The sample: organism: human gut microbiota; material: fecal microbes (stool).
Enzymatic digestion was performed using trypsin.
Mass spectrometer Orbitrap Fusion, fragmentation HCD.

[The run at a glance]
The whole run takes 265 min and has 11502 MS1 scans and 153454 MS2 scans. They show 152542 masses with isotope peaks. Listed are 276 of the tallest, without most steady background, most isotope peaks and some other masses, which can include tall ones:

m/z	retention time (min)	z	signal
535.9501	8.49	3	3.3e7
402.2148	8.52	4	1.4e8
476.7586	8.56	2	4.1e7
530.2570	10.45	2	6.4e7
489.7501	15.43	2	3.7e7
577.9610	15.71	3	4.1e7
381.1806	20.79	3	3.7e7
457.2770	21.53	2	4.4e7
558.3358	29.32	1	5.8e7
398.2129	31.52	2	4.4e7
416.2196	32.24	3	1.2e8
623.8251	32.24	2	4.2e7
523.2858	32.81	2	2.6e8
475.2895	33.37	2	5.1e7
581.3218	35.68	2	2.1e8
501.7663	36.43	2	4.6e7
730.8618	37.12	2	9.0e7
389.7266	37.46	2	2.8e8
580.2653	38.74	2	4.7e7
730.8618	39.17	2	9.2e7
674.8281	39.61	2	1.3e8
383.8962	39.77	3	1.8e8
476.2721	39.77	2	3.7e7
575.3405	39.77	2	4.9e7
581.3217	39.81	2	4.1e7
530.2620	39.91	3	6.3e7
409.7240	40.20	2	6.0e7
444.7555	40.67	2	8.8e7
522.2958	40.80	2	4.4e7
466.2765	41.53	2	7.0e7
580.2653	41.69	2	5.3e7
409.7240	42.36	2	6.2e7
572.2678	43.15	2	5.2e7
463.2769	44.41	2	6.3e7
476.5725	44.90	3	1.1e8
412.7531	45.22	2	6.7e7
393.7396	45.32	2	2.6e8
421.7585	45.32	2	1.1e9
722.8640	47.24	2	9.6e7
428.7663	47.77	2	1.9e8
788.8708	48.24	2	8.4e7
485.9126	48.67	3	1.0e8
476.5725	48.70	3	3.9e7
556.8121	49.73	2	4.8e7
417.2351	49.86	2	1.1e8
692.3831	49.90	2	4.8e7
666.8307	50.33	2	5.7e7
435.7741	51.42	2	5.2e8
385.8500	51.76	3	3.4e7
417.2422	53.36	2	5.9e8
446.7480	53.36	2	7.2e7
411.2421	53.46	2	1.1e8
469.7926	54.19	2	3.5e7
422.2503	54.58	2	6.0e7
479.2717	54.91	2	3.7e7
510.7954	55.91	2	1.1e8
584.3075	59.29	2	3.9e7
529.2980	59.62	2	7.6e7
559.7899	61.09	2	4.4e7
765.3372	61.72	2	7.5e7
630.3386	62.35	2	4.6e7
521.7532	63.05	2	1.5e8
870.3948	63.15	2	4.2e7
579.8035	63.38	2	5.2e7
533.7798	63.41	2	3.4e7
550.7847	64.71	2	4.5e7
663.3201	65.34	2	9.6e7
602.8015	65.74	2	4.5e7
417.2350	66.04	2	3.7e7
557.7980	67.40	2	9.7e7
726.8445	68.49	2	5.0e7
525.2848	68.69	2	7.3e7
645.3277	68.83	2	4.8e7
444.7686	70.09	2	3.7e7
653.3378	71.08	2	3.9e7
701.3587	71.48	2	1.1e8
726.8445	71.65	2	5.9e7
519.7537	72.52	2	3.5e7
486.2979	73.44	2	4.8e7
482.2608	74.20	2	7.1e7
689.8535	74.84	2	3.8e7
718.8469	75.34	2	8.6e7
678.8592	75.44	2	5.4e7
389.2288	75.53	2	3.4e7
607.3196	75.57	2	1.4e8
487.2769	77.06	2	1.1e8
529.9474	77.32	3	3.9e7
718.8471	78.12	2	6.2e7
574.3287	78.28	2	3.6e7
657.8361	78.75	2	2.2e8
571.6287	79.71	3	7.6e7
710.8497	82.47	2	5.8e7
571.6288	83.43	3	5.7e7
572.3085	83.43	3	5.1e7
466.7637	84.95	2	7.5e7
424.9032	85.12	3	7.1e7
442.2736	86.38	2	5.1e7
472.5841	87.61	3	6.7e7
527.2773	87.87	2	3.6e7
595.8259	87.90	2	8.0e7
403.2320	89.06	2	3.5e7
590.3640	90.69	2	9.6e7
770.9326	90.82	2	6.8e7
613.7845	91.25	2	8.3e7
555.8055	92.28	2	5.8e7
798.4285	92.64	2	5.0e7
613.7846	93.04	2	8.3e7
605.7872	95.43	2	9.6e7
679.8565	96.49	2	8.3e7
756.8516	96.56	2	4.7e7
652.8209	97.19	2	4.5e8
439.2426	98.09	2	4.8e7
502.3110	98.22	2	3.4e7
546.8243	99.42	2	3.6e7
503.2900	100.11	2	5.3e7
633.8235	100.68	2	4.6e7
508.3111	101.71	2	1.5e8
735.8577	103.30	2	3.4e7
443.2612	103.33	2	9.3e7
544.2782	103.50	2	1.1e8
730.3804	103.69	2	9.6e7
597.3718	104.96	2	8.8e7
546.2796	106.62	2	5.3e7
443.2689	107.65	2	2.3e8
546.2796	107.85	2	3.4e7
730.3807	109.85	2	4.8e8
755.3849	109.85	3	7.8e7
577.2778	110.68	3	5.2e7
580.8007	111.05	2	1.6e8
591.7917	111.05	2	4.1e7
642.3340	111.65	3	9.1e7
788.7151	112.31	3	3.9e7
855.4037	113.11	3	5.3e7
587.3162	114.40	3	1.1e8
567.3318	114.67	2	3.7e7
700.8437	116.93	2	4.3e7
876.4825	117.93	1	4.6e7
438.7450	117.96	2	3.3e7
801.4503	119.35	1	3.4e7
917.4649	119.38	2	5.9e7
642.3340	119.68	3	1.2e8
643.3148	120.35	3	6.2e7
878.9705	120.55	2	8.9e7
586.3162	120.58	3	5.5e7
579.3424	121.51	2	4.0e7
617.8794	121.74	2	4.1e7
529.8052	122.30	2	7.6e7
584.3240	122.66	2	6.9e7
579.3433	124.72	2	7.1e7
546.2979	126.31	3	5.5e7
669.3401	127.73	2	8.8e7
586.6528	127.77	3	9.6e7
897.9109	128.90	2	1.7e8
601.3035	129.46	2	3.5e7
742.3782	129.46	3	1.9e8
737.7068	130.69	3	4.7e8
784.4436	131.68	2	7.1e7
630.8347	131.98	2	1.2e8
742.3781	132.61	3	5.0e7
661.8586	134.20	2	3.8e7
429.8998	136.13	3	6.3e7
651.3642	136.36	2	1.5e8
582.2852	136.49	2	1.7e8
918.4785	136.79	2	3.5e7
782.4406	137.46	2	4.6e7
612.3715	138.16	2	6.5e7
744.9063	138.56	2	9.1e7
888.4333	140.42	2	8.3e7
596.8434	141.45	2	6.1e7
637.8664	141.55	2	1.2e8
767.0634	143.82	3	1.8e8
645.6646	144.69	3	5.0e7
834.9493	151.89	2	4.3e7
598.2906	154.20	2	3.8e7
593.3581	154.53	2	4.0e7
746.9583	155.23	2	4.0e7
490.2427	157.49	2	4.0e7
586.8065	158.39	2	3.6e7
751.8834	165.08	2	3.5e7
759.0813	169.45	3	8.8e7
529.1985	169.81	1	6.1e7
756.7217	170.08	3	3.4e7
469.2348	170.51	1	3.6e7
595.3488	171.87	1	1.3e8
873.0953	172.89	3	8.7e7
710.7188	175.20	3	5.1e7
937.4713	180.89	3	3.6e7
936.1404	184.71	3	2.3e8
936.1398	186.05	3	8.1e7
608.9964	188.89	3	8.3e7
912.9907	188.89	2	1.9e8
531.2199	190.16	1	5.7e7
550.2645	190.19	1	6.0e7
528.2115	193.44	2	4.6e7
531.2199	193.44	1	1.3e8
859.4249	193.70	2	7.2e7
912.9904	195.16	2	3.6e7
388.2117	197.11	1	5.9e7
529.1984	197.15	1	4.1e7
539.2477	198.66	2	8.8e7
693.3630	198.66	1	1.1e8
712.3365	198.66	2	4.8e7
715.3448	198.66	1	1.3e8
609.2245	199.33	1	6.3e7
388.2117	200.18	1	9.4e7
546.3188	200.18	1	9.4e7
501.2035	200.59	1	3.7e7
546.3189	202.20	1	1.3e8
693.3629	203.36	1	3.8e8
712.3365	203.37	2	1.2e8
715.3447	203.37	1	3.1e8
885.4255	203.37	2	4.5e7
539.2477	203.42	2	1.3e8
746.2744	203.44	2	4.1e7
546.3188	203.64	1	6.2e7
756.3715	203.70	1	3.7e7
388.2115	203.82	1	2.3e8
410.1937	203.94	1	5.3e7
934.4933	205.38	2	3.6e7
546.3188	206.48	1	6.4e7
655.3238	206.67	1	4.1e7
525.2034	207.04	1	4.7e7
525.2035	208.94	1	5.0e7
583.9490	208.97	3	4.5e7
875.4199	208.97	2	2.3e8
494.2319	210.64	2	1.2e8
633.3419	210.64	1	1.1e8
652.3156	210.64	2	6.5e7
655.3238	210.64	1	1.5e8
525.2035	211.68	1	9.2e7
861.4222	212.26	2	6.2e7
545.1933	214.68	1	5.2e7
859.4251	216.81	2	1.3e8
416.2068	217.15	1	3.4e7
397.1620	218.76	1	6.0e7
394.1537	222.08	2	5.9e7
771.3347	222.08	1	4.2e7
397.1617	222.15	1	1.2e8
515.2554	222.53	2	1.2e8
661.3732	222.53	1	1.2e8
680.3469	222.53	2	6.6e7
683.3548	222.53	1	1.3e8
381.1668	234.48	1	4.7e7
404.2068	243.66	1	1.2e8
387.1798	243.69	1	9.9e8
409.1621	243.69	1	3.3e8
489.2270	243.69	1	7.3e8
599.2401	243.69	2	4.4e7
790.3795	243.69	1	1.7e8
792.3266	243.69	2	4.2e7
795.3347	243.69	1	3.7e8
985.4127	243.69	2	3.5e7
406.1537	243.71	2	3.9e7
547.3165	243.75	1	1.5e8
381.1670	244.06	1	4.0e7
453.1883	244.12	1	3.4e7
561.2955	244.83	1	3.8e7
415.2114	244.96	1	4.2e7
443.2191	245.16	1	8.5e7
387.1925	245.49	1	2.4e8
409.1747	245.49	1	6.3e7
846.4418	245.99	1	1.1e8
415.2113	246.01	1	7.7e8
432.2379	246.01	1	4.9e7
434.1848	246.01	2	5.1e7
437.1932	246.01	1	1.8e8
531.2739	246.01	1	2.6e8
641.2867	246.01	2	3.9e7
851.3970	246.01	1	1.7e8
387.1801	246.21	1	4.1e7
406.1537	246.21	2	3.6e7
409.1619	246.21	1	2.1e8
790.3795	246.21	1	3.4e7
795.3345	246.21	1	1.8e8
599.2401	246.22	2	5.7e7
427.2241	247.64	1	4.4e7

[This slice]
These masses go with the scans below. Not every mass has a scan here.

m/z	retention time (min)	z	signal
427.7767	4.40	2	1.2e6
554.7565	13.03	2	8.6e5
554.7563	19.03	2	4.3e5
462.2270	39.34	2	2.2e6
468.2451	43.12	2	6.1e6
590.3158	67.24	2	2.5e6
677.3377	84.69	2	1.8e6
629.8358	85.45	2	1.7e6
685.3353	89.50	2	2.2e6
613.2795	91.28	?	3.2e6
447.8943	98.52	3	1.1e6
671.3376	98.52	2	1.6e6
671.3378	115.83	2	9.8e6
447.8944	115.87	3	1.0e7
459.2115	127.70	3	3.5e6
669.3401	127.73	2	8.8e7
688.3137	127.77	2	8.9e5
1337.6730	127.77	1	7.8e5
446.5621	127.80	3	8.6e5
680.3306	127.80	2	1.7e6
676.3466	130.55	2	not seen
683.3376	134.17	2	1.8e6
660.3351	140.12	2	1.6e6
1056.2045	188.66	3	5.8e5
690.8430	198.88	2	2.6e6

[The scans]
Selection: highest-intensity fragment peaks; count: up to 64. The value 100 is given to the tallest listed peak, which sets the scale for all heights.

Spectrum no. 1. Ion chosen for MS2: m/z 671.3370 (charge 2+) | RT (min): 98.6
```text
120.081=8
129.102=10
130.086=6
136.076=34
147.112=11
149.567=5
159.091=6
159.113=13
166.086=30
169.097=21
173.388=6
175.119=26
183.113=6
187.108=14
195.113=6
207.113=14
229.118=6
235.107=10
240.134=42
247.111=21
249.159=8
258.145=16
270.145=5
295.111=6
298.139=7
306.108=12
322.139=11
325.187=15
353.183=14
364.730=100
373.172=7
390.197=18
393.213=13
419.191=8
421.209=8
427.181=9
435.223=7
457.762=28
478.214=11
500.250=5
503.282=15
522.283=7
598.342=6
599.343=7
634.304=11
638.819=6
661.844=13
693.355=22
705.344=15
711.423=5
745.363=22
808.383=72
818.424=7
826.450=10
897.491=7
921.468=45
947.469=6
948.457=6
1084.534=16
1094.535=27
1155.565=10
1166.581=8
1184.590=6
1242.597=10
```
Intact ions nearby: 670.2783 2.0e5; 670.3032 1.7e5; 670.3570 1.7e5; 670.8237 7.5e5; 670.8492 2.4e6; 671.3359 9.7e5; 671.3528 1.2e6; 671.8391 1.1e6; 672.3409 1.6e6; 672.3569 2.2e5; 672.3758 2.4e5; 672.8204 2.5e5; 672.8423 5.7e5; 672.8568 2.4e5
Suggested sequence: VSAYIDW[Trp->Kynurenin]INEK - high
Peaks accounted for: y6 = 808.38; y7 = 921.47; b3-H2O = 240.13; Y immonium = 136.08; y5 = 693.36; b2-H2O = 169.10; y3 = 390.20; y8 = 1084.53; b3 = 258.15; y4 = 503.28; b2 = 187.11; internal AY-CO = 207.11; a2 = 159.11; a4 = 393.21; internal DW[Trp->Kynurenin] = 306.11; internal SAY = 322.14; y1 = 147.11; internal AY = 235.11; y10 = 1242.60; y9 = 1155.57; y1-H2O = 129.10; b4 = 421.21; internal IDW[Trp->Kynurenin] = 419.19; y3-NH3 = 373.17; internal SAYI = 435.22; internal ID = 229.12; W immonium = 159.09; y1-NH3 = 130.09

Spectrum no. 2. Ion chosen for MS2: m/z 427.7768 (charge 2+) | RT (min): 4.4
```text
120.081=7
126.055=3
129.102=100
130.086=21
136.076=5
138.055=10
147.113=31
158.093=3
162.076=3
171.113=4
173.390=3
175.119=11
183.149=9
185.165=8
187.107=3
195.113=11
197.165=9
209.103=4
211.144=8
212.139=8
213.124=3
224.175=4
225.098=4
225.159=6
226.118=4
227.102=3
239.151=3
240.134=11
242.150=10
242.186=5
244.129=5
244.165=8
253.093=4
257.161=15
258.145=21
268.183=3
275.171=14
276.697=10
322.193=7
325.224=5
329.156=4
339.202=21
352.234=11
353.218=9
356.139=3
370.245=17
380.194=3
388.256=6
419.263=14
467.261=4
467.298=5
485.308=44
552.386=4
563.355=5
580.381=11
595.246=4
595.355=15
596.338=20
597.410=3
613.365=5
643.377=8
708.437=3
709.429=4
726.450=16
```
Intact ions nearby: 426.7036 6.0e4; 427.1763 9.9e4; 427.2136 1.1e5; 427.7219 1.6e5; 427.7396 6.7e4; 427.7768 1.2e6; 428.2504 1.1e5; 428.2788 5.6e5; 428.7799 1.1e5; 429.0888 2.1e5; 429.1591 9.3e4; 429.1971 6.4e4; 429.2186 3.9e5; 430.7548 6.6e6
Suggested sequence: KLQPIQK - high
Peaks accounted for: y1-H2O = 129.10; y4 = 485.31; y1 = 147.11; internal LQP = 339.20; y1-NH3 = 130.09; y2-NH3 = 258.15; y5-NH3 = 596.34; b3 = 370.25; y6 = 726.45; y2-H2O = 257.16; y2 = 275.17; p-NH3 2+ = 419.26; b5 = 580.38; b3-H2O = 352.23; internal LQ = 242.15; internal PI-CO = 183.15; b3-NH3 = 353.22; internal PI = 211.14; y3 = 388.26; b2-NH3 = 225.16; y5 = 613.37; b4 = 467.30; b2 = 242.19; b5-NH3 = 563.36; internal QP = 226.12; b2-H2O = 224.18; y6-NH3 = 709.43; a5 = 552.39; internal QPIQ = 467.26; b6 = 708.44

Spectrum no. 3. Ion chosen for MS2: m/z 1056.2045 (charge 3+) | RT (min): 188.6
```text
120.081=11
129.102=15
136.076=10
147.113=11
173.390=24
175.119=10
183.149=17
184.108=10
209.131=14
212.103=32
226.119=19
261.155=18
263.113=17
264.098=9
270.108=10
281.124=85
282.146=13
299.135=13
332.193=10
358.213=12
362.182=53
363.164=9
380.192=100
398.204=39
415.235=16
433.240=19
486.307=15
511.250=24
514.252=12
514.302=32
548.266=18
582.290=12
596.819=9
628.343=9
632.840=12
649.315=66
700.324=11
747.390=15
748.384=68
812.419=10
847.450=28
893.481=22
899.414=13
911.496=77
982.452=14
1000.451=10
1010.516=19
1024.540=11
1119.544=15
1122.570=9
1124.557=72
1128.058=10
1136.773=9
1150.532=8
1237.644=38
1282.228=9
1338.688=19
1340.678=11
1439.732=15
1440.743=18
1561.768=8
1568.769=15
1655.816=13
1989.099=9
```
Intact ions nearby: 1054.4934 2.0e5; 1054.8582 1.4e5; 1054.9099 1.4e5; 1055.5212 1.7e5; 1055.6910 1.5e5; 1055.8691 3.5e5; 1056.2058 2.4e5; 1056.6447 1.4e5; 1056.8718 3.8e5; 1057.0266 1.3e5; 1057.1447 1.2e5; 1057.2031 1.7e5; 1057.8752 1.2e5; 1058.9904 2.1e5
Suggested sequence: NPSVPIFGVPTTAGTASETTINYVVTDTANK selected as M+1 - very high
Peaks accounted for: b4-H2O = 380.19; b3-H2O = 281.12; b9 = 911.50; y10 = 1124.56; y7 = 748.38; y6 = 649.32; b4 = 398.20; y11 = 1237.64; b2 = 212.10; internal PIFGV = 514.30; y8 = 847.45; b9-H2O = 893.48; b14 = 1338.69; y9 = 1010.52; y4 = 433.24; y5 = 548.27; y2 = 261.16; y4-H2O = 415.24; y1-H2O = 129.10; y22-NH3 2+ = 1119.54; y14 = 1568.77; y15 = 1655.82; b3 = 299.14; internal PIF = 358.21; y1 = 147.11; F immonium = 120.08; b8 = 812.42; a2 = 184.11; y3 = 332.19; y22 2+ = 1128.06; Y immonium = 136.08

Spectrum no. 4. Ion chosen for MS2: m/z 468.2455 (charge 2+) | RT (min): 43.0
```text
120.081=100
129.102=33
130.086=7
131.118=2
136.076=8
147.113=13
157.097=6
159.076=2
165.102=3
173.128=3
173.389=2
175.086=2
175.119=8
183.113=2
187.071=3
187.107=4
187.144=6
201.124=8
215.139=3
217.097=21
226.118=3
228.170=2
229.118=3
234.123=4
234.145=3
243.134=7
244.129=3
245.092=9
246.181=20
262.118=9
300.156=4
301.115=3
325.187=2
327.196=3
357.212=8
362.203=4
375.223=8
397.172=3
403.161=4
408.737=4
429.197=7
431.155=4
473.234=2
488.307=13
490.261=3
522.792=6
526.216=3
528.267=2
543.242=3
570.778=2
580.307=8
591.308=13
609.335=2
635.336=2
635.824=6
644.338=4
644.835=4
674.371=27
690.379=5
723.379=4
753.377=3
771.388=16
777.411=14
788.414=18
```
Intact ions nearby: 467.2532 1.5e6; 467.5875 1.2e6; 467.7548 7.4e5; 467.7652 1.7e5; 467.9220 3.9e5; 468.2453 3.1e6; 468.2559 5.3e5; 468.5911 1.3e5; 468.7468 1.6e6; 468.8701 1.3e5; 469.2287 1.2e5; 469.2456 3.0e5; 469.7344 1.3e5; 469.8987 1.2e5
Suggested sequence: FNGEIEVK - very high
Peaks accounted for: F immonium = 120.08; y1-H2O = 129.10; y6 = 674.37; y2 = 246.18; y7 = 788.41; y7-NH3 = 771.39; y1 = 147.11; y4 = 488.31; b2 = 262.12; b2-NH3 = 245.09; y3-H2O = 357.21; internal EV-CO = 201.12; y3 = 375.22; y1-NH3 = 130.09; internal EI = 243.13; internal GEIE = 429.20; internal GEI = 300.16; b4-NH3 = 431.16; a2 = 234.12; internal NGE = 301.12; internal GE = 187.07; internal EV = 229.12; internal EI-CO = 215.14; internal GE-CO = 159.08; y2-H2O = 228.17

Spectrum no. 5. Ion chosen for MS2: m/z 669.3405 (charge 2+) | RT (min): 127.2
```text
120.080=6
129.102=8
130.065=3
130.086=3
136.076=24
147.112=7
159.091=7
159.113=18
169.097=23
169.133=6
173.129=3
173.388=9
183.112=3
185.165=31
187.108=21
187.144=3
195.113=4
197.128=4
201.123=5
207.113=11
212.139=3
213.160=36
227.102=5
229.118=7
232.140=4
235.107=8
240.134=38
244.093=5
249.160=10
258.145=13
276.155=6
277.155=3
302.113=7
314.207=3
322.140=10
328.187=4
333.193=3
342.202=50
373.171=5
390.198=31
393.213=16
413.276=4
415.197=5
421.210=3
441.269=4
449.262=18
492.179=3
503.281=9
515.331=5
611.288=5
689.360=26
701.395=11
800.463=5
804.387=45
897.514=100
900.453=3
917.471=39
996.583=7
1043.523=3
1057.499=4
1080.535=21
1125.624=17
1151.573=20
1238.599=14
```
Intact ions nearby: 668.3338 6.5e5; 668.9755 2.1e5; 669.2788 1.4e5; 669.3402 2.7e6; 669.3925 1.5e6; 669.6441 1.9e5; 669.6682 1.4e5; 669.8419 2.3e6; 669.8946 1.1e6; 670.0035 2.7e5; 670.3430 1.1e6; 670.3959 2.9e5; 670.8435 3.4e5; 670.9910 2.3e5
Compared with scan 1, the neutral mass is about 3.99 Da lighter. Recurring here: that scan's b2, b3, b4, y1, y3 and y4. Shifted by that mass: that scan's y5 to 689.36, y6 to 804.39, y7 to 917.47, y8 to 1080.54, y9 to 1151.57.
Suggested sequence: VSAYIDWINEK - very high
Peaks accounted for: y6 = 804.39; y7 = 917.47; b3-H2O = 240.13; y3 = 390.20; y5 = 689.36; Y immonium = 136.08; b2-H2O = 169.10; b2 = 187.11; y8 = 1080.54; y9 = 1151.57; a2 = 159.11; a4 = 393.21; y10 = 1238.60; b3 = 258.15; internal AY-CO = 207.11; internal SAY = 322.14; internal YI-CO = 249.16; y4 = 503.28; y1-H2O = 129.10; internal AY = 235.11; y1 = 147.11; internal ID = 229.12; W immonium = 159.09; internal DW = 302.11; y2 = 276.16; y3-NH3 = 373.17; internal IDW = 415.20; internal NE = 244.09; y10-NH3 2+ = 611.29; internal ID-CO = 201.12; internal YI = 277.16; y7-NH3 = 900.45; b4 = 421.21; y1-NH3 = 130.09

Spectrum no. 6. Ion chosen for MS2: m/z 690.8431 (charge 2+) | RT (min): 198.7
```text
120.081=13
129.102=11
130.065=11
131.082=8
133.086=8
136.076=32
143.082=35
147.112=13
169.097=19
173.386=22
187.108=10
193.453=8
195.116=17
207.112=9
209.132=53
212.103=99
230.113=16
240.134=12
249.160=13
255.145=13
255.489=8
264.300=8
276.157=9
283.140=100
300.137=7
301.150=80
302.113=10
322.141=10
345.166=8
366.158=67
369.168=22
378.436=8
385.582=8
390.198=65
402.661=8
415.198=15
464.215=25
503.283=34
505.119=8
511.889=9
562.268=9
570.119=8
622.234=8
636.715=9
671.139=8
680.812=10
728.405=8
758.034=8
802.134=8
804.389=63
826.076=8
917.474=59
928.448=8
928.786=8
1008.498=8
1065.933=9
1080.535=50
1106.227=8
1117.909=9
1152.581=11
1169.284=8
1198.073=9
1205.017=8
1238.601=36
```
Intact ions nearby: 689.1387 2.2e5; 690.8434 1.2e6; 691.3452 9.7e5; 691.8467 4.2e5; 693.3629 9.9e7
Compared with scan 5, this peptide measures about 43.01 Da heavier. Recurring here: scan 5's y1, y2, y3, y4, y6, y7, y8 and y10. Shifted by that mass: scan 5's b2 to 230.11, b3 to 301.15, b4 to 464.22.
Suggested sequence: [Carbamyl]-VSAYIDWINEK - high
Peaks accounted for: b3-H2O = 283.14; b2-H2O = 212.10; b3 = 301.15; y3 = 390.20; y6 = 804.39; y7 = 917.47; y8 = 1080.54; y10 = 1238.60; b1 = 143.08; y4 = 503.28; Y immonium = 136.08; b4 = 464.22; b2 = 230.11; internal IDW = 415.20; y1 = 147.11; y1-H2O = 129.10; internal DW = 302.11; internal SAY = 322.14; y2 = 276.16

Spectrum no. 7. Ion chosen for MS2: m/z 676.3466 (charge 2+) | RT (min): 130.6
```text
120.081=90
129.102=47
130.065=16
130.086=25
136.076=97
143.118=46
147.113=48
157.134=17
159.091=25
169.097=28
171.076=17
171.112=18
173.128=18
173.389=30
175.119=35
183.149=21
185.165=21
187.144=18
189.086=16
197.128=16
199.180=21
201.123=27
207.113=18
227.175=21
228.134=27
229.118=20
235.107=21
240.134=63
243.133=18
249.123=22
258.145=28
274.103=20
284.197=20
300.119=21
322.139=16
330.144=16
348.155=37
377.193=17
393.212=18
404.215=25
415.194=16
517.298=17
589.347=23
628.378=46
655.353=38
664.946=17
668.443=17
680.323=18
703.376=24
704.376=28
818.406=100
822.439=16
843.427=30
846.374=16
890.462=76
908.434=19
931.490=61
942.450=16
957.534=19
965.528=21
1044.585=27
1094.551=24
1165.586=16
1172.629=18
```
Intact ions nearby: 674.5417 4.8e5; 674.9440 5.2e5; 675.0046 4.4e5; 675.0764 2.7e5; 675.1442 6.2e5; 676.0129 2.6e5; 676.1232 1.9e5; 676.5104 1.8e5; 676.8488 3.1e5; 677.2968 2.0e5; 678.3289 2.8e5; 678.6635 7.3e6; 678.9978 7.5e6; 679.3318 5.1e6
Relative to scan 5, this peptide measures about 14.01 Da heavier. Recurring here: scan 5's b3 and y1. Moved by the same mass: scan 5's y3 to 404.22, y4 to 517.30, y5 to 703.38, y6 to 818.41, y7 to 931.49.
Suggested sequence: VSAYIDWINE[Methyl]K - high
Peaks accounted for: y6 = 818.41; Y immonium = 136.08; b3-H2O = 240.13; y7 = 931.49; y1 = 147.11; y1-H2O = 129.10; b3 = 258.15; b2-H2O = 169.10; W immonium = 159.09; y1-NH3 = 130.09; y3 = 404.22; y5 = 703.38; y8 = 1094.55; y4 = 517.30; y9 = 1165.59; internal SAY = 322.14; internal IDW = 415.19

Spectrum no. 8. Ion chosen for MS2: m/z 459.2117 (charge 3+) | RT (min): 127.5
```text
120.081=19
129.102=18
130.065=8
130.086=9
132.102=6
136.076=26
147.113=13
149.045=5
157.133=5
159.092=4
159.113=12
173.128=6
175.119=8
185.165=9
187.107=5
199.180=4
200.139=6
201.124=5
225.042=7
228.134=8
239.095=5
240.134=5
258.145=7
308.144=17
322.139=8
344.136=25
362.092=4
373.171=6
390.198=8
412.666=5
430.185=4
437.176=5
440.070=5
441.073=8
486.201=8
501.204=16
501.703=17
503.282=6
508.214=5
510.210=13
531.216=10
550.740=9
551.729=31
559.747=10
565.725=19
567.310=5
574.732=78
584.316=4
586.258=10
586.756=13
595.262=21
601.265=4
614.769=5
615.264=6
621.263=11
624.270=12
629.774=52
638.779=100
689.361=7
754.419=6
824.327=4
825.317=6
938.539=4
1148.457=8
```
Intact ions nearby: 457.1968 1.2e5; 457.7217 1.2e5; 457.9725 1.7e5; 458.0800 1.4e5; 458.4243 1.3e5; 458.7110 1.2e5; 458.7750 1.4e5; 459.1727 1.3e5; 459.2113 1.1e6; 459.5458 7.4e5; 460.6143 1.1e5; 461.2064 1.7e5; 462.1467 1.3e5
Compared with scan 5, this peptide measures about 37.95 Da heavier. Recurring here: scan 5's b2, b3, y1, y3, y4 and y5.
Suggested sequence: VSAYIDWINEK and a calcium ion in place of two protons (+37.947 Da), position not fixed by the fragments - high
Peaks accounted for: y10 2+ = 638.78; y10-H2O 2+ = 629.77; Y immonium = 136.08; y9 2+ = 595.26; y1-H2O = 129.10; y9-NH3 2+ = 586.76; y1 = 147.11; a2 = 159.11; y9-H2O 2+ = 586.26; y8 2+ = 559.75; y8-H2O 2+ = 550.74; y1-NH3 = 130.09; y3 = 390.20; internal SAY = 322.14; internal IN = 228.13; b3 = 258.15; y5 = 689.36; internal IN-CO = 200.14; y4 = 503.28; y6-NH3 = 825.32; y3-NH3 = 373.17; b2 = 187.11; y6-H2O 2+ = 412.67; b3-H2O = 240.13; W immonium = 159.09; y6-H2O = 824.33

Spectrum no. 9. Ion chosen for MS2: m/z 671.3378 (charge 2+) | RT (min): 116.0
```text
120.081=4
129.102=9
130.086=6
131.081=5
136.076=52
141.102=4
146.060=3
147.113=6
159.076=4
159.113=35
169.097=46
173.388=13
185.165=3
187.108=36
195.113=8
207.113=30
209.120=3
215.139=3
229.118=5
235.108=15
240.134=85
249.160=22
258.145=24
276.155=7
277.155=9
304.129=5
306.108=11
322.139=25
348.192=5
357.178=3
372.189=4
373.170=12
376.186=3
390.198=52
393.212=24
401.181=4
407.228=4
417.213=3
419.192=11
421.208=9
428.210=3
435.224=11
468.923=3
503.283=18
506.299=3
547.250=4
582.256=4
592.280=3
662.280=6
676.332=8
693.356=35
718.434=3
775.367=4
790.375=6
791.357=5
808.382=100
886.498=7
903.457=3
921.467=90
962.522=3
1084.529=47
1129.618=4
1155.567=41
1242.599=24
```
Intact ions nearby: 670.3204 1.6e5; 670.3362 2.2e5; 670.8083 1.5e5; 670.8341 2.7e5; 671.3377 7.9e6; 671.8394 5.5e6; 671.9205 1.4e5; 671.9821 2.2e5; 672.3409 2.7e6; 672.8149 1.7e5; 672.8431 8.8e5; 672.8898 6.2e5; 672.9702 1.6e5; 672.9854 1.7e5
Same precursor as scan 1, but 17 min later. Shared peaks include that scan's y3, y4, y5, y6, y7, y8, y9 and y10.
Suggested sequence: VSAYIDW[Trp->Kynurenin]INEK - high
Peaks accounted for: y6 = 808.38; y7 = 921.47; b3-H2O = 240.13; Y immonium = 136.08; y3 = 390.20; y8 = 1084.53; b2-H2O = 169.10; y9 = 1155.57; b2 = 187.11; y5 = 693.36; a2 = 159.11; internal AY-CO = 207.11; internal SAY = 322.14; y10 = 1242.60; a4 = 393.21; b3 = 258.15; internal YI-CO = 249.16; y4 = 503.28; internal AY = 235.11; y3-NH3 = 373.17; internal DW[Trp->Kynurenin] = 306.11; internal SAYI = 435.22; internal IDW[Trp->Kynurenin] = 419.19; y1-H2O = 129.10; internal YI = 277.16; b4 = 421.21; y5-NH3 = 676.33; y2 = 276.16; y1 = 147.11; y1-NH3 = 130.09; y6-H2O = 790.38; y6-NH3 = 791.36; internal SA-CO = 131.08; internal ID = 229.12; internal AYI = 348.19; internal SAY-H2O = 304.13; internal YIDW[Trp->Kynurenin] = 582.26; internal SA = 159.08; y3-H2O = 372.19; internal W[Trp->Kynurenin]INE = 547.25; y7-H2O = 903.46; internal INE = 357.18

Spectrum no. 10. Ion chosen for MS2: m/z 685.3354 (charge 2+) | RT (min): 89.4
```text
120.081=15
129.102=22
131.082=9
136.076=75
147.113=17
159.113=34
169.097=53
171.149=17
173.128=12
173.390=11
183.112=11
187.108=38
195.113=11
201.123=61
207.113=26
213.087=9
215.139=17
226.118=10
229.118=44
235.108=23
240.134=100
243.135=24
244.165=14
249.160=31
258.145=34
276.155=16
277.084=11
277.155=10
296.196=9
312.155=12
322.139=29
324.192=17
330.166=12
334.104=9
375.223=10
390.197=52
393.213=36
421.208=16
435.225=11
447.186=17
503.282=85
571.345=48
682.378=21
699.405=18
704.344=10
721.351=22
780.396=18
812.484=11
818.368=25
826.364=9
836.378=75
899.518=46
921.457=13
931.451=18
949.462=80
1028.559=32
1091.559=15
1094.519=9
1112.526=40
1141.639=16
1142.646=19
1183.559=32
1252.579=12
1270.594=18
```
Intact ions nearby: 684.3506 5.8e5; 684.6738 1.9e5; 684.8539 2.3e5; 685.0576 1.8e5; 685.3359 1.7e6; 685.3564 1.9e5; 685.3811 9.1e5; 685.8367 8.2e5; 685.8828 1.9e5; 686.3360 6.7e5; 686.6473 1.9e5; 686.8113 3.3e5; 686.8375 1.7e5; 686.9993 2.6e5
Against scan 5, the neutral mass is about 31.99 Da heavier. Shared peaks include that scan's b2, b3, b4, y1, y2, y3 and y4. Moved by the same mass: scan 5's y5 to 721.35, y6 to 836.38, y7 to 949.46, y8 to 1112.53, y9 to 1183.56.
Suggested sequence: VSAYIDW[Dioxidation]INEK - high
Peaks accounted for: b3-H2O = 240.13; y4 = 503.28; y7 = 949.46; Y immonium = 136.08; y6 = 836.38; internal ID-CO = 201.12; b2-H2O = 169.10; y3 = 390.20; internal ID = 229.12; y8 = 1112.53; b2 = 187.11; a4 = 393.21; a2 = 159.11; b3 = 258.15; y9 = 1183.56; internal YI-CO = 249.16; internal SAY = 322.14; internal AY-CO = 207.11; y6-H2O = 818.37; internal AY = 235.11; y1-H2O = 129.10; y5 = 721.35; y10 = 1270.59; y7-H2O = 931.45; internal IDW[Dioxidation] = 447.19; y1 = 147.11; b4 = 421.21; y2 = 276.16; y10-H2O = 1252.58; internal SAYI = 435.23; internal YI = 277.16; b9 = 1094.52; internal DW[Dioxidation] = 334.10

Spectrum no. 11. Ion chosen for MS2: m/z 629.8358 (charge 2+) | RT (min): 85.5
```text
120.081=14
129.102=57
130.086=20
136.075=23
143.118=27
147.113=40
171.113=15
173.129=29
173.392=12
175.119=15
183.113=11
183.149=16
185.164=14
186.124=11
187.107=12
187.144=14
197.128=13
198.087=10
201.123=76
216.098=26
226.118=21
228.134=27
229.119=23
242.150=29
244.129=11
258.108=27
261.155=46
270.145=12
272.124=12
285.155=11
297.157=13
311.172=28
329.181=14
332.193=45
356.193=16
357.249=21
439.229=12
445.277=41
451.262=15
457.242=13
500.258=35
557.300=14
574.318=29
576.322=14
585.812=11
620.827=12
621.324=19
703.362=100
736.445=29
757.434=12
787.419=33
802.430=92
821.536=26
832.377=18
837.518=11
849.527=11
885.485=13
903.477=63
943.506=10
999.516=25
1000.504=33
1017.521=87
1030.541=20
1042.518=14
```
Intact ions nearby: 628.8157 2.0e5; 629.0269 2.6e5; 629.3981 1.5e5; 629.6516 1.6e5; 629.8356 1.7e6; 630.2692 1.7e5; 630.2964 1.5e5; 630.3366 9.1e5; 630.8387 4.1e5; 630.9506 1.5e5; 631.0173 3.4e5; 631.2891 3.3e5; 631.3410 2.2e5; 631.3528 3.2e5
Suggested sequence: AGINTVEELANK - very high
Peaks accounted for: y6 = 703.36; y7 = 802.43; y9 = 1017.52; internal TV = 201.12; y8 = 903.48; y1-H2O = 129.10; y2 = 261.16; y3 = 332.19; y4 = 445.28; y1 = 147.11; y9-H2O 2+ = 500.26; b3 = 242.15; internal TV-CO = 173.13; y5 = 574.32; internal INT-H2O = 311.17; internal GI-CO = 143.12; internal IN = 228.13; internal NT = 216.10; y9-H2O = 999.52; internal VE = 229.12; y1-NH3 = 130.09; p-NH3 2+ = 621.32; b4 = 356.19; internal GI = 171.11; internal INT = 329.18; b5 = 457.24; b5-H2O = 439.23; p-H2O 2+ = 620.83; internal GIN = 285.16; y2-NH3 = 244.13; internal TV-H2O = 183.11; internal NT-H2O = 198.09

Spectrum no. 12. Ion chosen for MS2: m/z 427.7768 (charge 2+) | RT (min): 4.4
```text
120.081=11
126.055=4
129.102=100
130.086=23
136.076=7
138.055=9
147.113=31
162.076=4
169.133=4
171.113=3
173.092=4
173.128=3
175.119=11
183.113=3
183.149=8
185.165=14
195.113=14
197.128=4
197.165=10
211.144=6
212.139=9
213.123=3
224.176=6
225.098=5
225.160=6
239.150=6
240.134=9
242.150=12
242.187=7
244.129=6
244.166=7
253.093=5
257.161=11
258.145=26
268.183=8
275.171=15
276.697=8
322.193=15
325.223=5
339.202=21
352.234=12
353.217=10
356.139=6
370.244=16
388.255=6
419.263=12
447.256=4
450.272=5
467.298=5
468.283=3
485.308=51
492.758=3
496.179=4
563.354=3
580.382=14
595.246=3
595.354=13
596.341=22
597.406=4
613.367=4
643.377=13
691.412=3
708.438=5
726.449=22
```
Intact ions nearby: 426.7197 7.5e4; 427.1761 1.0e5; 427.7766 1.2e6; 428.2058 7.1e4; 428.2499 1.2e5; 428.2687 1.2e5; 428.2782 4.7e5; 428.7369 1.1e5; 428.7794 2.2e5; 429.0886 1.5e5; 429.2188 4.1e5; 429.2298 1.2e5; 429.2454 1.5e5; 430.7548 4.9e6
The same precursor as scan 2 and at about the same time. Recurring here: scan 2's b5, b6, y1, y2, y3, y4, y5 and y6.
Suggested sequence: KLQPIQK - high
Peaks accounted for: y1-H2O = 129.10; y4 = 485.31; y1 = 147.11; y2-NH3 = 258.15; y1-NH3 = 130.09; y5-NH3 = 596.34; y6 = 726.45; internal LQP = 339.20; b3 = 370.24; y2 = 275.17; b5 = 580.38; internal LQ = 242.15; p-NH3 2+ = 419.26; b3-H2O = 352.23; y2-H2O = 257.16; b3-NH3 = 353.22; internal PI-CO = 183.15; b2 = 242.19; y3 = 388.26; b2-H2O = 224.18; internal PI = 211.14; b2-NH3 = 225.16; b6 = 708.44; b4 = 467.30; b4-NH3 = 450.27; y5 = 613.37; b5-NH3 = 563.35; y4-NH3 = 468.28; b6-NH3 = 691.41

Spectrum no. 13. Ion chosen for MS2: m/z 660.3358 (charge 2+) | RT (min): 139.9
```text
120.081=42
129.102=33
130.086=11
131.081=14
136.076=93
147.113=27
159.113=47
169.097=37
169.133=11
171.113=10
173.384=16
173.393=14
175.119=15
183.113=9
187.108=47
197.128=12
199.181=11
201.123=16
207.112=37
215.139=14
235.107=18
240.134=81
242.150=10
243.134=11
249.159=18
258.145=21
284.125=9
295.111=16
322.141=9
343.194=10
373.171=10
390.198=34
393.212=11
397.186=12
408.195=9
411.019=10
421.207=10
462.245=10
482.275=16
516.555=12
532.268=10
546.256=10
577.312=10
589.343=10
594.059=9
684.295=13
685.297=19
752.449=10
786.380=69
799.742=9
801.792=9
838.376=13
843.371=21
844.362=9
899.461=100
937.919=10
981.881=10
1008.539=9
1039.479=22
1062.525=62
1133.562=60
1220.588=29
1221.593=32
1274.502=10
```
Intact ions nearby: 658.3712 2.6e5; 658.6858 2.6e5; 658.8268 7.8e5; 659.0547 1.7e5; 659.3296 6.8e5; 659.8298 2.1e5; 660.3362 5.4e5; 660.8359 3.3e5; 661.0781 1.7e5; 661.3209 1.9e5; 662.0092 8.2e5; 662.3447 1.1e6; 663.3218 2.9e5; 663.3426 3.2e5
Against scan 5, this peptide measures about 18.01 Da lighter. Recurring here: scan 5's b2, b3, b4, y1 and y3. Moved by the same mass: that scan's y6 to 786.38, y7 to 899.46, y8 to 1062.53, y9 to 1133.56, y10 to 1220.59.
Suggested sequence: VSAYID[Dehydrated]WINEK - high
Peaks accounted for: y7 = 899.46; Y immonium = 136.08; b3-H2O = 240.13; y6 = 786.38; y8 = 1062.53; y9 = 1133.56; b2 = 187.11; a2 = 159.11; internal AY-CO = 207.11; b2-H2O = 169.10; y3 = 390.20; y1-H2O = 129.10; y10 isotope = 1221.59; y10 = 1220.59; y1 = 147.11; b3 = 258.15; internal AY = 235.11; internal ID[Dehydrated]W = 397.19; y1-NH3 = 130.09; a4 = 393.21; b4 = 421.21; y3-NH3 = 373.17; internal SAY = 322.14

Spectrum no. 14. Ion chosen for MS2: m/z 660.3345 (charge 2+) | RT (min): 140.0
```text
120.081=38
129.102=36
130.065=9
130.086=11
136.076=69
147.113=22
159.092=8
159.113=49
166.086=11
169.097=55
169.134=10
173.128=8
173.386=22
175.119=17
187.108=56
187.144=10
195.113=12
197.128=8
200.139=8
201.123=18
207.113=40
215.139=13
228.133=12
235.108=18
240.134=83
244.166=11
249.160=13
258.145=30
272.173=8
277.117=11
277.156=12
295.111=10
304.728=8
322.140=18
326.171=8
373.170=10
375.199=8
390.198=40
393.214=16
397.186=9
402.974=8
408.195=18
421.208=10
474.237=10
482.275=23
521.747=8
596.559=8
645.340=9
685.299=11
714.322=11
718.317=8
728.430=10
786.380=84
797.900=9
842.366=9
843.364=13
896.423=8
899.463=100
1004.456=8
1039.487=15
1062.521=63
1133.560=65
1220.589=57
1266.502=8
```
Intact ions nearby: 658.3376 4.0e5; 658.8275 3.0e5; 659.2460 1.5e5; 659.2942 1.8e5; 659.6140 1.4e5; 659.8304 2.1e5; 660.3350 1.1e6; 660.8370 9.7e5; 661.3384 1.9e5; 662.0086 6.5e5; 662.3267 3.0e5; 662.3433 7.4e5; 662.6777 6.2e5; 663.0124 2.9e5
Same precursor as scan 13 and at about the same time. The peaks in common include scan 13's b4, y1, y3, y6, y7, y8, y9 and y10.
Suggested sequence: VSAYID[Dehydrated]WINEK - high
Peaks accounted for: y7 = 899.46; y6 = 786.38; b3-H2O = 240.13; Y immonium = 136.08; y9 = 1133.56; y8 = 1062.52; y10 = 1220.59; b2 = 187.11; b2-H2O = 169.10; a2 = 159.11; y3 = 390.20; internal AY-CO = 207.11; y1-H2O = 129.10; b3 = 258.15; y1 = 147.11; internal AY = 235.11; internal SAY = 322.14; a4 = 393.21; internal YI-CO = 249.16; internal IN = 228.13; internal YI = 277.16; y1-NH3 = 130.09; y3-NH3 = 373.17; b4 = 421.21; internal ID[Dehydrated]W = 397.19; W immonium = 159.09; internal IN-CO = 200.14

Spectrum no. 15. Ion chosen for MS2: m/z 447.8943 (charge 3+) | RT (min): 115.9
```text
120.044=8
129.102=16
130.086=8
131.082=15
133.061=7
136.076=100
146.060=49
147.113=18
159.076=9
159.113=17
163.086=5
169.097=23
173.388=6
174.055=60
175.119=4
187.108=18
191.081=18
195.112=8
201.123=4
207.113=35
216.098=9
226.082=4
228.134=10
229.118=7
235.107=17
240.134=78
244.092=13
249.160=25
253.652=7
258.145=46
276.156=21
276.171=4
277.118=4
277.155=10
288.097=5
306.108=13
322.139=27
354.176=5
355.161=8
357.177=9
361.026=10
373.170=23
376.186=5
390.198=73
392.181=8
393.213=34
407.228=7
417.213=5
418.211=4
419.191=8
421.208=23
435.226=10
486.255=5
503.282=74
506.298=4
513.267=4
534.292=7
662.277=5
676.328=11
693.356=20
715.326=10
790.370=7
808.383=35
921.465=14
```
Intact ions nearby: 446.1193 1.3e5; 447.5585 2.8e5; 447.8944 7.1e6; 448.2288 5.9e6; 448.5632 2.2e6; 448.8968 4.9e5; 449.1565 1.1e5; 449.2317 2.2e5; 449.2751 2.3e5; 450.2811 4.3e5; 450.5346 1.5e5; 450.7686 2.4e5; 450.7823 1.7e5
The same neutral mass as scan 9, in a different charge state and at about the same time. Shared peaks include scan 9's b4, y1, y2, y3, y4, y5, y6 and y7.
Suggested sequence: VSAYIDW[Trp->Kynurenin]INEK - high
Peaks accounted for: Y immonium = 136.08; b3-H2O = 240.13; y4 = 503.28; y3 = 390.20; b3 = 258.15; internal AY-CO = 207.11; y6 = 808.38; a4 = 393.21; internal SAY = 322.14; internal YI-CO = 249.16; b4 = 421.21; b2-H2O = 169.10; y3-NH3 = 373.17; y2 = 276.16; y5 = 693.36; y1 = 147.11; b2 = 187.11; a2 = 159.11; internal AY = 235.11; y1-H2O = 129.10; internal SA-CO = 131.08; y7 = 921.47; internal DW[Trp->Kynurenin] = 306.11; internal NE = 244.09; y5-NH3 = 676.33; internal YI = 277.16; internal IN = 228.13; internal SAYI = 435.23; internal NE-CO = 216.10; internal SA = 159.08; internal INE = 357.18; y1-NH3 = 130.09; internal IDW[Trp->Kynurenin] = 419.19; internal YID = 392.18; internal ID = 229.12; y6-H2O = 790.37; b5 = 534.29; y4-NH3 = 486.26; internal W[Trp->Kynurenin]IN = 418.21; a5 = 506.30; internal ID-CO = 201.12; internal NE-H2O = 226.08

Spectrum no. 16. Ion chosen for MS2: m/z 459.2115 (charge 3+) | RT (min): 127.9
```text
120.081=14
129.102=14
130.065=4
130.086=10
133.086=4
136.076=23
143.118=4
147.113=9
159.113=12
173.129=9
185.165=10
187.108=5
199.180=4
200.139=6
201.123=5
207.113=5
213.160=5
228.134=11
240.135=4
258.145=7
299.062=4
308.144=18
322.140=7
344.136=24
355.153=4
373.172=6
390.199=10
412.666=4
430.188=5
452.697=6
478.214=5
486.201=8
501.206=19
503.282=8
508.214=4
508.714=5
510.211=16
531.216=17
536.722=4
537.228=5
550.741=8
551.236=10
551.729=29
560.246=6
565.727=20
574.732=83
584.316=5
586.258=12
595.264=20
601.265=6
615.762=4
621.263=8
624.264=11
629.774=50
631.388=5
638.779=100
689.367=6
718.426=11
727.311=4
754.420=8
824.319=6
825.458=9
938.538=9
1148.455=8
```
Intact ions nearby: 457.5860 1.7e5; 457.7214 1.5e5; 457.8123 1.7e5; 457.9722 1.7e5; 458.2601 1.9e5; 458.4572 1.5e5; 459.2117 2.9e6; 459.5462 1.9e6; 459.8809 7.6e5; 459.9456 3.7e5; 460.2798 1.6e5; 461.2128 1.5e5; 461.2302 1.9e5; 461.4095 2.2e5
Same precursor as scan 8 and at about the same time. The peaks in common include scan 8's b2, b3, y1, y3, y4, y5, y9 2+ and y10 2+.
Suggested sequence: VSAYIDWINEK, carrying a calcium ion in place of two protons (+37.947 Da) at an undetermined site - high
Peaks accounted for: y10 2+ = 638.78; y10-H2O 2+ = 629.77; Y immonium = 136.08; y9 2+ = 595.26; y1-H2O = 129.10; a2 = 159.11; y9-H2O 2+ = 586.26; internal IN = 228.13; y1-NH3 = 130.09; y3 = 390.20; y8-NH3 2+ = 551.24; y1 = 147.11; y4 = 503.28; y8-H2O 2+ = 550.74; internal SAY = 322.14; b3 = 258.15; internal IN-CO = 200.14; y6-H2O = 824.32; y5 = 689.37; y3-NH3 = 373.17; b2 = 187.11; y7 2+ = 478.21; b3-H2O = 240.14; y6-H2O 2+ = 412.67

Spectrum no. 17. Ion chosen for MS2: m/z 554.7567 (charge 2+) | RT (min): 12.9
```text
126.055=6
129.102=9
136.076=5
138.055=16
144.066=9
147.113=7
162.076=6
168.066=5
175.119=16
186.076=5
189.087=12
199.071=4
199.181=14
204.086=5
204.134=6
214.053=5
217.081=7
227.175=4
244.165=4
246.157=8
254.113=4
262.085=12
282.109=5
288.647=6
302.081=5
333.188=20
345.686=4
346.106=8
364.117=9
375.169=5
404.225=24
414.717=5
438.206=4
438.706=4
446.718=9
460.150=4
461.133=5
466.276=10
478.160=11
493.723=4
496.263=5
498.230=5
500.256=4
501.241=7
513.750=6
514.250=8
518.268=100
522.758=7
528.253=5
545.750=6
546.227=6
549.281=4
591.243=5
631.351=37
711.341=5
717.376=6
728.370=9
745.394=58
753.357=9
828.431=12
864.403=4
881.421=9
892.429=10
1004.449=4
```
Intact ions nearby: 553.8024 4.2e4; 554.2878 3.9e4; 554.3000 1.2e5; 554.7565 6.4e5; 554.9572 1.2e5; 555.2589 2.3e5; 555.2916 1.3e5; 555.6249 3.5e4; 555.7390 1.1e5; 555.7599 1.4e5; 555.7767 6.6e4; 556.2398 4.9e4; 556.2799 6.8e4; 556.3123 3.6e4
Suggested sequence: DTM[Oxidation]NINASAR - very high
Peaks accounted for: y5 = 518.27; y7 = 745.39; y6 = 631.35; y4 = 404.23; y3 = 333.19; y1 = 175.12; internal M[Oxidation]N = 262.09; a2 = 189.09; y8-CH4SO = 828.43; b4 = 478.16; y8 = 892.43; b3 = 364.12; y7-NH3 = 728.37; y8 2+ = 446.72; b3-H2O = 346.11; y2 = 246.16; p-CH4SO 2+ = 522.76; y5-NH3 = 501.24; b2 = 217.08; p-H2O 2+ = 545.75; b5 = 591.24; b4-NH3 = 461.13; y8-CH4SO 2+ = 414.72; internal M[Oxidation]NI = 375.17; b4-H2O = 460.15; y8-NH3 2+ isotope = 438.71; y5-H2O = 500.26; b2-H2O = 199.07; y8-NH3 2+ = 438.21

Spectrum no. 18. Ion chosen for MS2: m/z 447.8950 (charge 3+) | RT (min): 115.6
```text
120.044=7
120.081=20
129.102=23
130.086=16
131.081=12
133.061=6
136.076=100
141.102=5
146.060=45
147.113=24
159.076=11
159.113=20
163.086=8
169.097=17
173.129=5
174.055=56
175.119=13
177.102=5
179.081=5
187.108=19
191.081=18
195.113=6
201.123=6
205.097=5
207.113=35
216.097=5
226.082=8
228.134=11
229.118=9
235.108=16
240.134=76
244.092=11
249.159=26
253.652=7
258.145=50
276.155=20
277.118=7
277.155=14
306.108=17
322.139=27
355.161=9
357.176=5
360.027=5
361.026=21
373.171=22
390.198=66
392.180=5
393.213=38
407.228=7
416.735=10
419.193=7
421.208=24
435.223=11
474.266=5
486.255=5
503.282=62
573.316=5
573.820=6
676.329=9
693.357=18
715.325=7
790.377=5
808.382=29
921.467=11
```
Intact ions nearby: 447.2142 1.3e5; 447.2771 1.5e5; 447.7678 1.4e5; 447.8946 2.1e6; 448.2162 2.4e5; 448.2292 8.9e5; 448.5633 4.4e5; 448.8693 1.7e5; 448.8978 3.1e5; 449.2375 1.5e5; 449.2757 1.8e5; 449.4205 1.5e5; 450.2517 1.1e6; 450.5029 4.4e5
The same precursor as scan 15 and at about the same time. Recurring here: scan 15's b4, y1, y2, y3, y4, y5, y6 and y7.
Suggested sequence: VSAYIDW[Trp->Kynurenin]INEK - high
Peaks accounted for: Y immonium = 136.08; b3-H2O = 240.13; y3 = 390.20; y4 = 503.28; b3 = 258.15; a4 = 393.21; internal AY-CO = 207.11; y6 = 808.38; internal SAY = 322.14; internal YI-CO = 249.16; b4 = 421.21; y1 = 147.11; y1-H2O = 129.10; y3-NH3 = 373.17; y2 = 276.16; a2 = 159.11; b2 = 187.11; y5 = 693.36; b2-H2O = 169.10; internal DW[Trp->Kynurenin] = 306.11; internal AY = 235.11; y1-NH3 = 130.09; internal YI = 277.16; internal SA-CO = 131.08; internal SAYI = 435.22; internal SA = 159.08; internal IN = 228.13; y7 = 921.47; internal NE = 244.09; y5-NH3 = 676.33; internal ID = 229.12; internal NE-H2O = 226.08; internal IDW[Trp->Kynurenin] = 419.19; internal ID-CO = 201.12; y6-H2O = 790.38; internal NE-CO = 216.10; internal INE = 357.18; y4-NH3 = 486.26; internal YID = 392.18

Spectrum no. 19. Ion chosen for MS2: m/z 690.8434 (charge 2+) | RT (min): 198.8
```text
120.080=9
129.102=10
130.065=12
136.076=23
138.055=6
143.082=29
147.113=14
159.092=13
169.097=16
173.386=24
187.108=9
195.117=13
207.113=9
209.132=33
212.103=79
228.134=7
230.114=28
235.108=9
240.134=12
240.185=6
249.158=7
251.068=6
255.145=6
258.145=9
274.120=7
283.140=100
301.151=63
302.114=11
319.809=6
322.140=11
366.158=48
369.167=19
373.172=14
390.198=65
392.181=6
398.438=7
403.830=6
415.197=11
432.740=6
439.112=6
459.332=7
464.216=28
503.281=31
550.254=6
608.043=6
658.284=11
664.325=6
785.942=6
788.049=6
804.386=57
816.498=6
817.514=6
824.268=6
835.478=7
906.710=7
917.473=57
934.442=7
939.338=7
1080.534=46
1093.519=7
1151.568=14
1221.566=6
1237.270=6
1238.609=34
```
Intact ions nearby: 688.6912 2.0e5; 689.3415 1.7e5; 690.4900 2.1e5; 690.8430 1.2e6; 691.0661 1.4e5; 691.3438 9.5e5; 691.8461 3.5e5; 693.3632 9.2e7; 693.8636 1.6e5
The same precursor as scan 6 and at about the same time. Recurring here: scan 6's b4, y1, y3, y4, y6, y7, y8 and y10.
Suggested sequence: [Carbamyl]-VSAYIDWINEK - high
Peaks accounted for: b3-H2O = 283.14; b2-H2O = 212.10; y3 = 390.20; b3 = 301.15; y6 = 804.39; y7 = 917.47; y8 = 1080.53; y10 = 1238.61; y4 = 503.28; b1 = 143.08; b2 = 230.11; b4 = 464.22; Y immonium = 136.08; y1 = 147.11; y3-NH3 = 373.17; y9 = 1151.57; W immonium = 159.09; internal IDW = 415.20; internal DW = 302.11; internal SAY = 322.14; y1-H2O = 129.10; internal AY = 235.11; internal AY-CO = 207.11; y2-H2O = 258.15; internal IN = 228.13; internal DW-CO = 274.12; y10-NH3 = 1221.57; internal YID = 392.18

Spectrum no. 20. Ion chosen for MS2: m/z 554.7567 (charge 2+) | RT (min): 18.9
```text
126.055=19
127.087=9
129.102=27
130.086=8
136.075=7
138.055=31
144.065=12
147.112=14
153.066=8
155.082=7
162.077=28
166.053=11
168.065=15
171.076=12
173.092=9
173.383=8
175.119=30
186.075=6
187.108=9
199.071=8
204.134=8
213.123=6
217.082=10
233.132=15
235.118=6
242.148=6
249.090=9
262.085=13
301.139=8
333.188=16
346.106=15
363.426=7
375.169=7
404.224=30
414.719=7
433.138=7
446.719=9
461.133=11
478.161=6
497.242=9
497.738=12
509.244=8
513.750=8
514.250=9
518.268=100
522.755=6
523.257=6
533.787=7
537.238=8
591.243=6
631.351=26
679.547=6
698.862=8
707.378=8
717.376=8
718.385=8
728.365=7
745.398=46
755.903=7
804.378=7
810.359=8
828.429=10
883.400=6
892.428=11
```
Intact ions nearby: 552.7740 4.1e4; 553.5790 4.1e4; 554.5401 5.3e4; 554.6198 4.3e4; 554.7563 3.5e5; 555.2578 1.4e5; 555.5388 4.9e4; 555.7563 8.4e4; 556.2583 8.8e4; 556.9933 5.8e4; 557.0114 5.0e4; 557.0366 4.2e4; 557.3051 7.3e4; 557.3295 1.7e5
The same precursor as scan 17, but 6 min later. Shared peaks include that scan's y1, y3, y4, y5, y6, y7, y8 and y8 2+.
Suggested sequence: DTM[Oxidation]NINASAR - very high
Peaks accounted for: y5 = 518.27; y7 = 745.40; y1 = 175.12; y4 = 404.22; y6 = 631.35; y3 = 333.19; b3-H2O = 346.11; internal M[Oxidation]N = 262.09; b4-NH3 = 461.13; y8 = 892.43; y8-CH4SO = 828.43; b2 = 217.08; internal TM[Oxidation] = 249.09; y9 2+ = 497.24; y8 2+ = 446.72; b2-H2O = 199.07; y8-CH4SO 2+ = 414.72; y7-NH3 = 728.37; internal M[Oxidation]NI = 375.17; b4 = 478.16; p-CH4SO 2+ isotope = 523.26; b5 = 591.24; p-CH4SO 2+ = 522.76

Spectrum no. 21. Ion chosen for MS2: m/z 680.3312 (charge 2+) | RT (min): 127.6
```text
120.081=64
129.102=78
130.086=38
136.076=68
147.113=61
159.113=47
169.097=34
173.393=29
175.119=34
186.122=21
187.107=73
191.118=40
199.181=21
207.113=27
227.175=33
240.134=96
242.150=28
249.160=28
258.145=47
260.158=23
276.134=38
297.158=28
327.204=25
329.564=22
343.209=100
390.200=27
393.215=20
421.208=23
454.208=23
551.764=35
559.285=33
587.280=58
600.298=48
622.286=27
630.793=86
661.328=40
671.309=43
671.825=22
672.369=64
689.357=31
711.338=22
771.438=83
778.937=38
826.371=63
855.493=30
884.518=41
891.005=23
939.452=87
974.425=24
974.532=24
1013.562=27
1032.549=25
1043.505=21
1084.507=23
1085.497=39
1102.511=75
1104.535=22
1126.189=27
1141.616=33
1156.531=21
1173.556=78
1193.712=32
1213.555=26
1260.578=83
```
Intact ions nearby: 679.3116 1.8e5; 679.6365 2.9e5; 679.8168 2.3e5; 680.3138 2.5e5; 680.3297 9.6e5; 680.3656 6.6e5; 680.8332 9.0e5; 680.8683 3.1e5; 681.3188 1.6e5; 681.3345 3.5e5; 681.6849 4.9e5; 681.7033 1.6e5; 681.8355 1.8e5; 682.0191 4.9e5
Compared with scan 5, the neutral mass is about 21.98 Da heavier. Recurring here: that scan's b2, b3, b4, y1, y3 and y5. Shifted by that mass: that scan's y6 to 826.37, y7 to 939.45, y8 to 1102.51, y9 to 1173.56, y10 to 1260.58.
Suggested sequence: VSAYIDWINEK with a sodium ion in place of a proton (+21.982 Da); the site is not settled - high
Peaks accounted for: b3-H2O = 240.13; y7 = 939.45; y10 2+ = 630.79; y10 = 1260.58; y9 = 1173.56; y1-H2O = 129.10; y8 = 1102.51; b2 = 187.11; Y immonium = 136.08; y6 = 826.37; y1 = 147.11; y9 2+ = 587.28; b3 = 258.15; a2 = 159.11; b6 = 671.31; y8-NH3 = 1085.50; y1-NH3 = 130.09; y8 2+ = 551.76; b2-H2O = 169.10; y5 = 689.36; y10-NH3 2+ = 622.29; y3 = 390.20; b10 = 1213.56; b4 = 421.21; b9 = 1084.51; p-NH3 2+ = 671.83; y9-NH3 = 1156.53; a4 = 393.22

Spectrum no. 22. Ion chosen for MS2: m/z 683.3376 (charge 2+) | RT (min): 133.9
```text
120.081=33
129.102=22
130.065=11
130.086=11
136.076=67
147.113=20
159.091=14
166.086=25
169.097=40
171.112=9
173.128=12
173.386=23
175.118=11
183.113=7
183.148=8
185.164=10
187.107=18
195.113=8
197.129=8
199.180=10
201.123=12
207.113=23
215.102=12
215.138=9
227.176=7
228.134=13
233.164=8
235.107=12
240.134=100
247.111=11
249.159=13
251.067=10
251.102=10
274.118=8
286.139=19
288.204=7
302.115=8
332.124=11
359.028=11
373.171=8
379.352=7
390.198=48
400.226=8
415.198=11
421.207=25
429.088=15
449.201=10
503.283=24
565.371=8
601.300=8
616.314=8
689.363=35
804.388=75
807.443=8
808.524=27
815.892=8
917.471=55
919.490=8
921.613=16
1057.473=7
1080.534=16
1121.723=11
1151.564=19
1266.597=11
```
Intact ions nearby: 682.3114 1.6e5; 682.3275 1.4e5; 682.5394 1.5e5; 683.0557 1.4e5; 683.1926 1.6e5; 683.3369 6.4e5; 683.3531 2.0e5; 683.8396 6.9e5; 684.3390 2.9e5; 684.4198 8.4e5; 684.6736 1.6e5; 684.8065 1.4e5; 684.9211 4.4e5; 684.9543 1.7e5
Relative to scan 5, this peptide measures about 27.99 Da heavier. Shared peaks include scan 5's y1, y3, y4, y5, y6, y7, y8 and y9. Shifted by that mass: that scan's b2 to 215.10, b3 to 286.14, b4 to 449.20, y10 to 1266.60.
Suggested sequence: VS[Formyl]AYIDWINEK - high
Peaks accounted for: y6 = 804.39; Y immonium = 136.08; y7 = 917.47; y3 = 390.20; y5 = 689.36; a4 = 421.21; y4 = 503.28; internal AY-CO = 207.11; y1-H2O = 129.10; y1 = 147.11; b3 = 286.14; y9 = 1151.56; a2 = 187.11; y8 = 1080.53; W immonium = 159.09; internal IN = 228.13; b2 = 215.10; internal AY = 235.11; y10 = 1266.60; internal IDW = 415.20; y1-NH3 = 130.09; b4 = 449.20; internal DW = 302.12; internal DW-CO = 274.12; y3-NH3 = 373.17

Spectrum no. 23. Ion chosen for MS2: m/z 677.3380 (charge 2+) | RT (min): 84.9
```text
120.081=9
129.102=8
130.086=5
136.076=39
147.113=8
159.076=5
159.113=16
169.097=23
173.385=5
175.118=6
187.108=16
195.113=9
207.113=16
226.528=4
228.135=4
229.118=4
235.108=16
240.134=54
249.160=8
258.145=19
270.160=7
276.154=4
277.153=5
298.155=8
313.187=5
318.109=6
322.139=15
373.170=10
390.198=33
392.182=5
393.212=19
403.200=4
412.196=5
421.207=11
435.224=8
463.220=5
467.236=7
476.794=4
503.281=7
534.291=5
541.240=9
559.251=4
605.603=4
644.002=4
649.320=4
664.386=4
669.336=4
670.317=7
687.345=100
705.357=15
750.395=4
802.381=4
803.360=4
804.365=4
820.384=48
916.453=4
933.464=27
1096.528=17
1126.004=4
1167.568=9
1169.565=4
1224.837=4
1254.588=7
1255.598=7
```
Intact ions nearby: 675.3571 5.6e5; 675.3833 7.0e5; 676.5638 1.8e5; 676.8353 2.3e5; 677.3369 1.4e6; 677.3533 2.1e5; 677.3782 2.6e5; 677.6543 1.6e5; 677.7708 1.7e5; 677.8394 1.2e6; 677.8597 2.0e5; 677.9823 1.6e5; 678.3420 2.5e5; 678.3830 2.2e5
Relative to scan 5, this peptide measures about 15.99 Da heavier. Recurring here: scan 5's b2, b3, b4, y1, y2, y3 and y4. Moved by the same mass: scan 5's y5 to 705.36, y6 to 820.38, y7 to 933.46, y8 to 1096.53, y9 to 1167.57.
Suggested sequence: VSAYIDW[Oxidation]INEK - high
Peaks accounted for: y5-H2O = 687.35; b3-H2O = 240.13; y6 = 820.38; Y immonium = 136.08; y3 = 390.20; y7 = 933.46; b2-H2O = 169.10; a4 = 393.21; b3 = 258.15; y8 = 1096.53; internal AY = 235.11; internal AY-CO = 207.11; a2 = 159.11; b2 = 187.11; y5 = 705.36; internal SAY = 322.14; b4 = 421.21; y3-NH3 = 373.17; y9 = 1167.57; y1-H2O = 129.10; internal YI-CO = 249.16; internal SAYI = 435.22; y1 = 147.11; y7 2+ = 467.24; y10 isotope = 1255.60; y10 = 1254.59; y4 = 503.28; internal DW[Oxidation] = 318.11; b5 = 534.29; internal YID = 392.18; internal SA = 159.08; internal YI = 277.15; internal AYID = 463.22; y1-NH3 = 130.09; internal W[Oxidation]INE = 559.25; b4-H2O = 403.20; y2 = 276.15; b6 = 649.32; internal IN = 228.14; internal ID = 229.12; y6-NH3 isotope = 804.37; y6-NH3 = 803.36

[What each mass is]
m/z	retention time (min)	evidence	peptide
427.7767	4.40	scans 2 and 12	KLQPIQK
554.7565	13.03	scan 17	DTM[Oxidation]NINASAR
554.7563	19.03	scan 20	DTM[Oxidation]NINASAR
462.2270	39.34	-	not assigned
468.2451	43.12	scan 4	FNGEIEVK
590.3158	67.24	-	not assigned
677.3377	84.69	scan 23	VSAYIDW[Oxidation]INEK
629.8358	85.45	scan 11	AGINTVEELANK
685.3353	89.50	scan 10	VSAYIDW[Dioxidation]INEK
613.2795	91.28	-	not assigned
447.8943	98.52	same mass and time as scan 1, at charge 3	VSAYIDW[Trp->Kynurenin]INEK
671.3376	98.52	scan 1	VSAYIDW[Trp->Kynurenin]INEK
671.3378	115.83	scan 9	VSAYIDW[Trp->Kynurenin]INEK
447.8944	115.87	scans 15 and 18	VSAYIDW[Trp->Kynurenin]INEK
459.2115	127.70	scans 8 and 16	VSAYIDWINEK plus a calcium ion in place of two protons (+37.947 Da), site not determined
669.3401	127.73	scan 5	VSAYIDWINEK
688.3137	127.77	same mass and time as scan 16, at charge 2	VSAYIDWINEK with a calcium ion in place of two protons (+37.947 Da) (unlocalised)
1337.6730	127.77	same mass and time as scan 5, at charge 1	VSAYIDWINEK
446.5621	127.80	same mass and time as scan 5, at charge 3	VSAYIDWINEK
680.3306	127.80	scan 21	VSAYIDWINEK, carrying a sodium ion in place of a proton (+21.982 Da) at an undetermined site
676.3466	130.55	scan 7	VSAYIDWINE[Methyl]K
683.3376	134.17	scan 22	VS[Formyl]AYIDWINEK
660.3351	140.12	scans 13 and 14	VSAYID[Dehydrated]WINEK
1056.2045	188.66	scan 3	NPSVPIFGVPTTAGTASETTINYVVTDTANK selected as M+1
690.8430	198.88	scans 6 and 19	[Carbamyl]-VSAYIDWINEK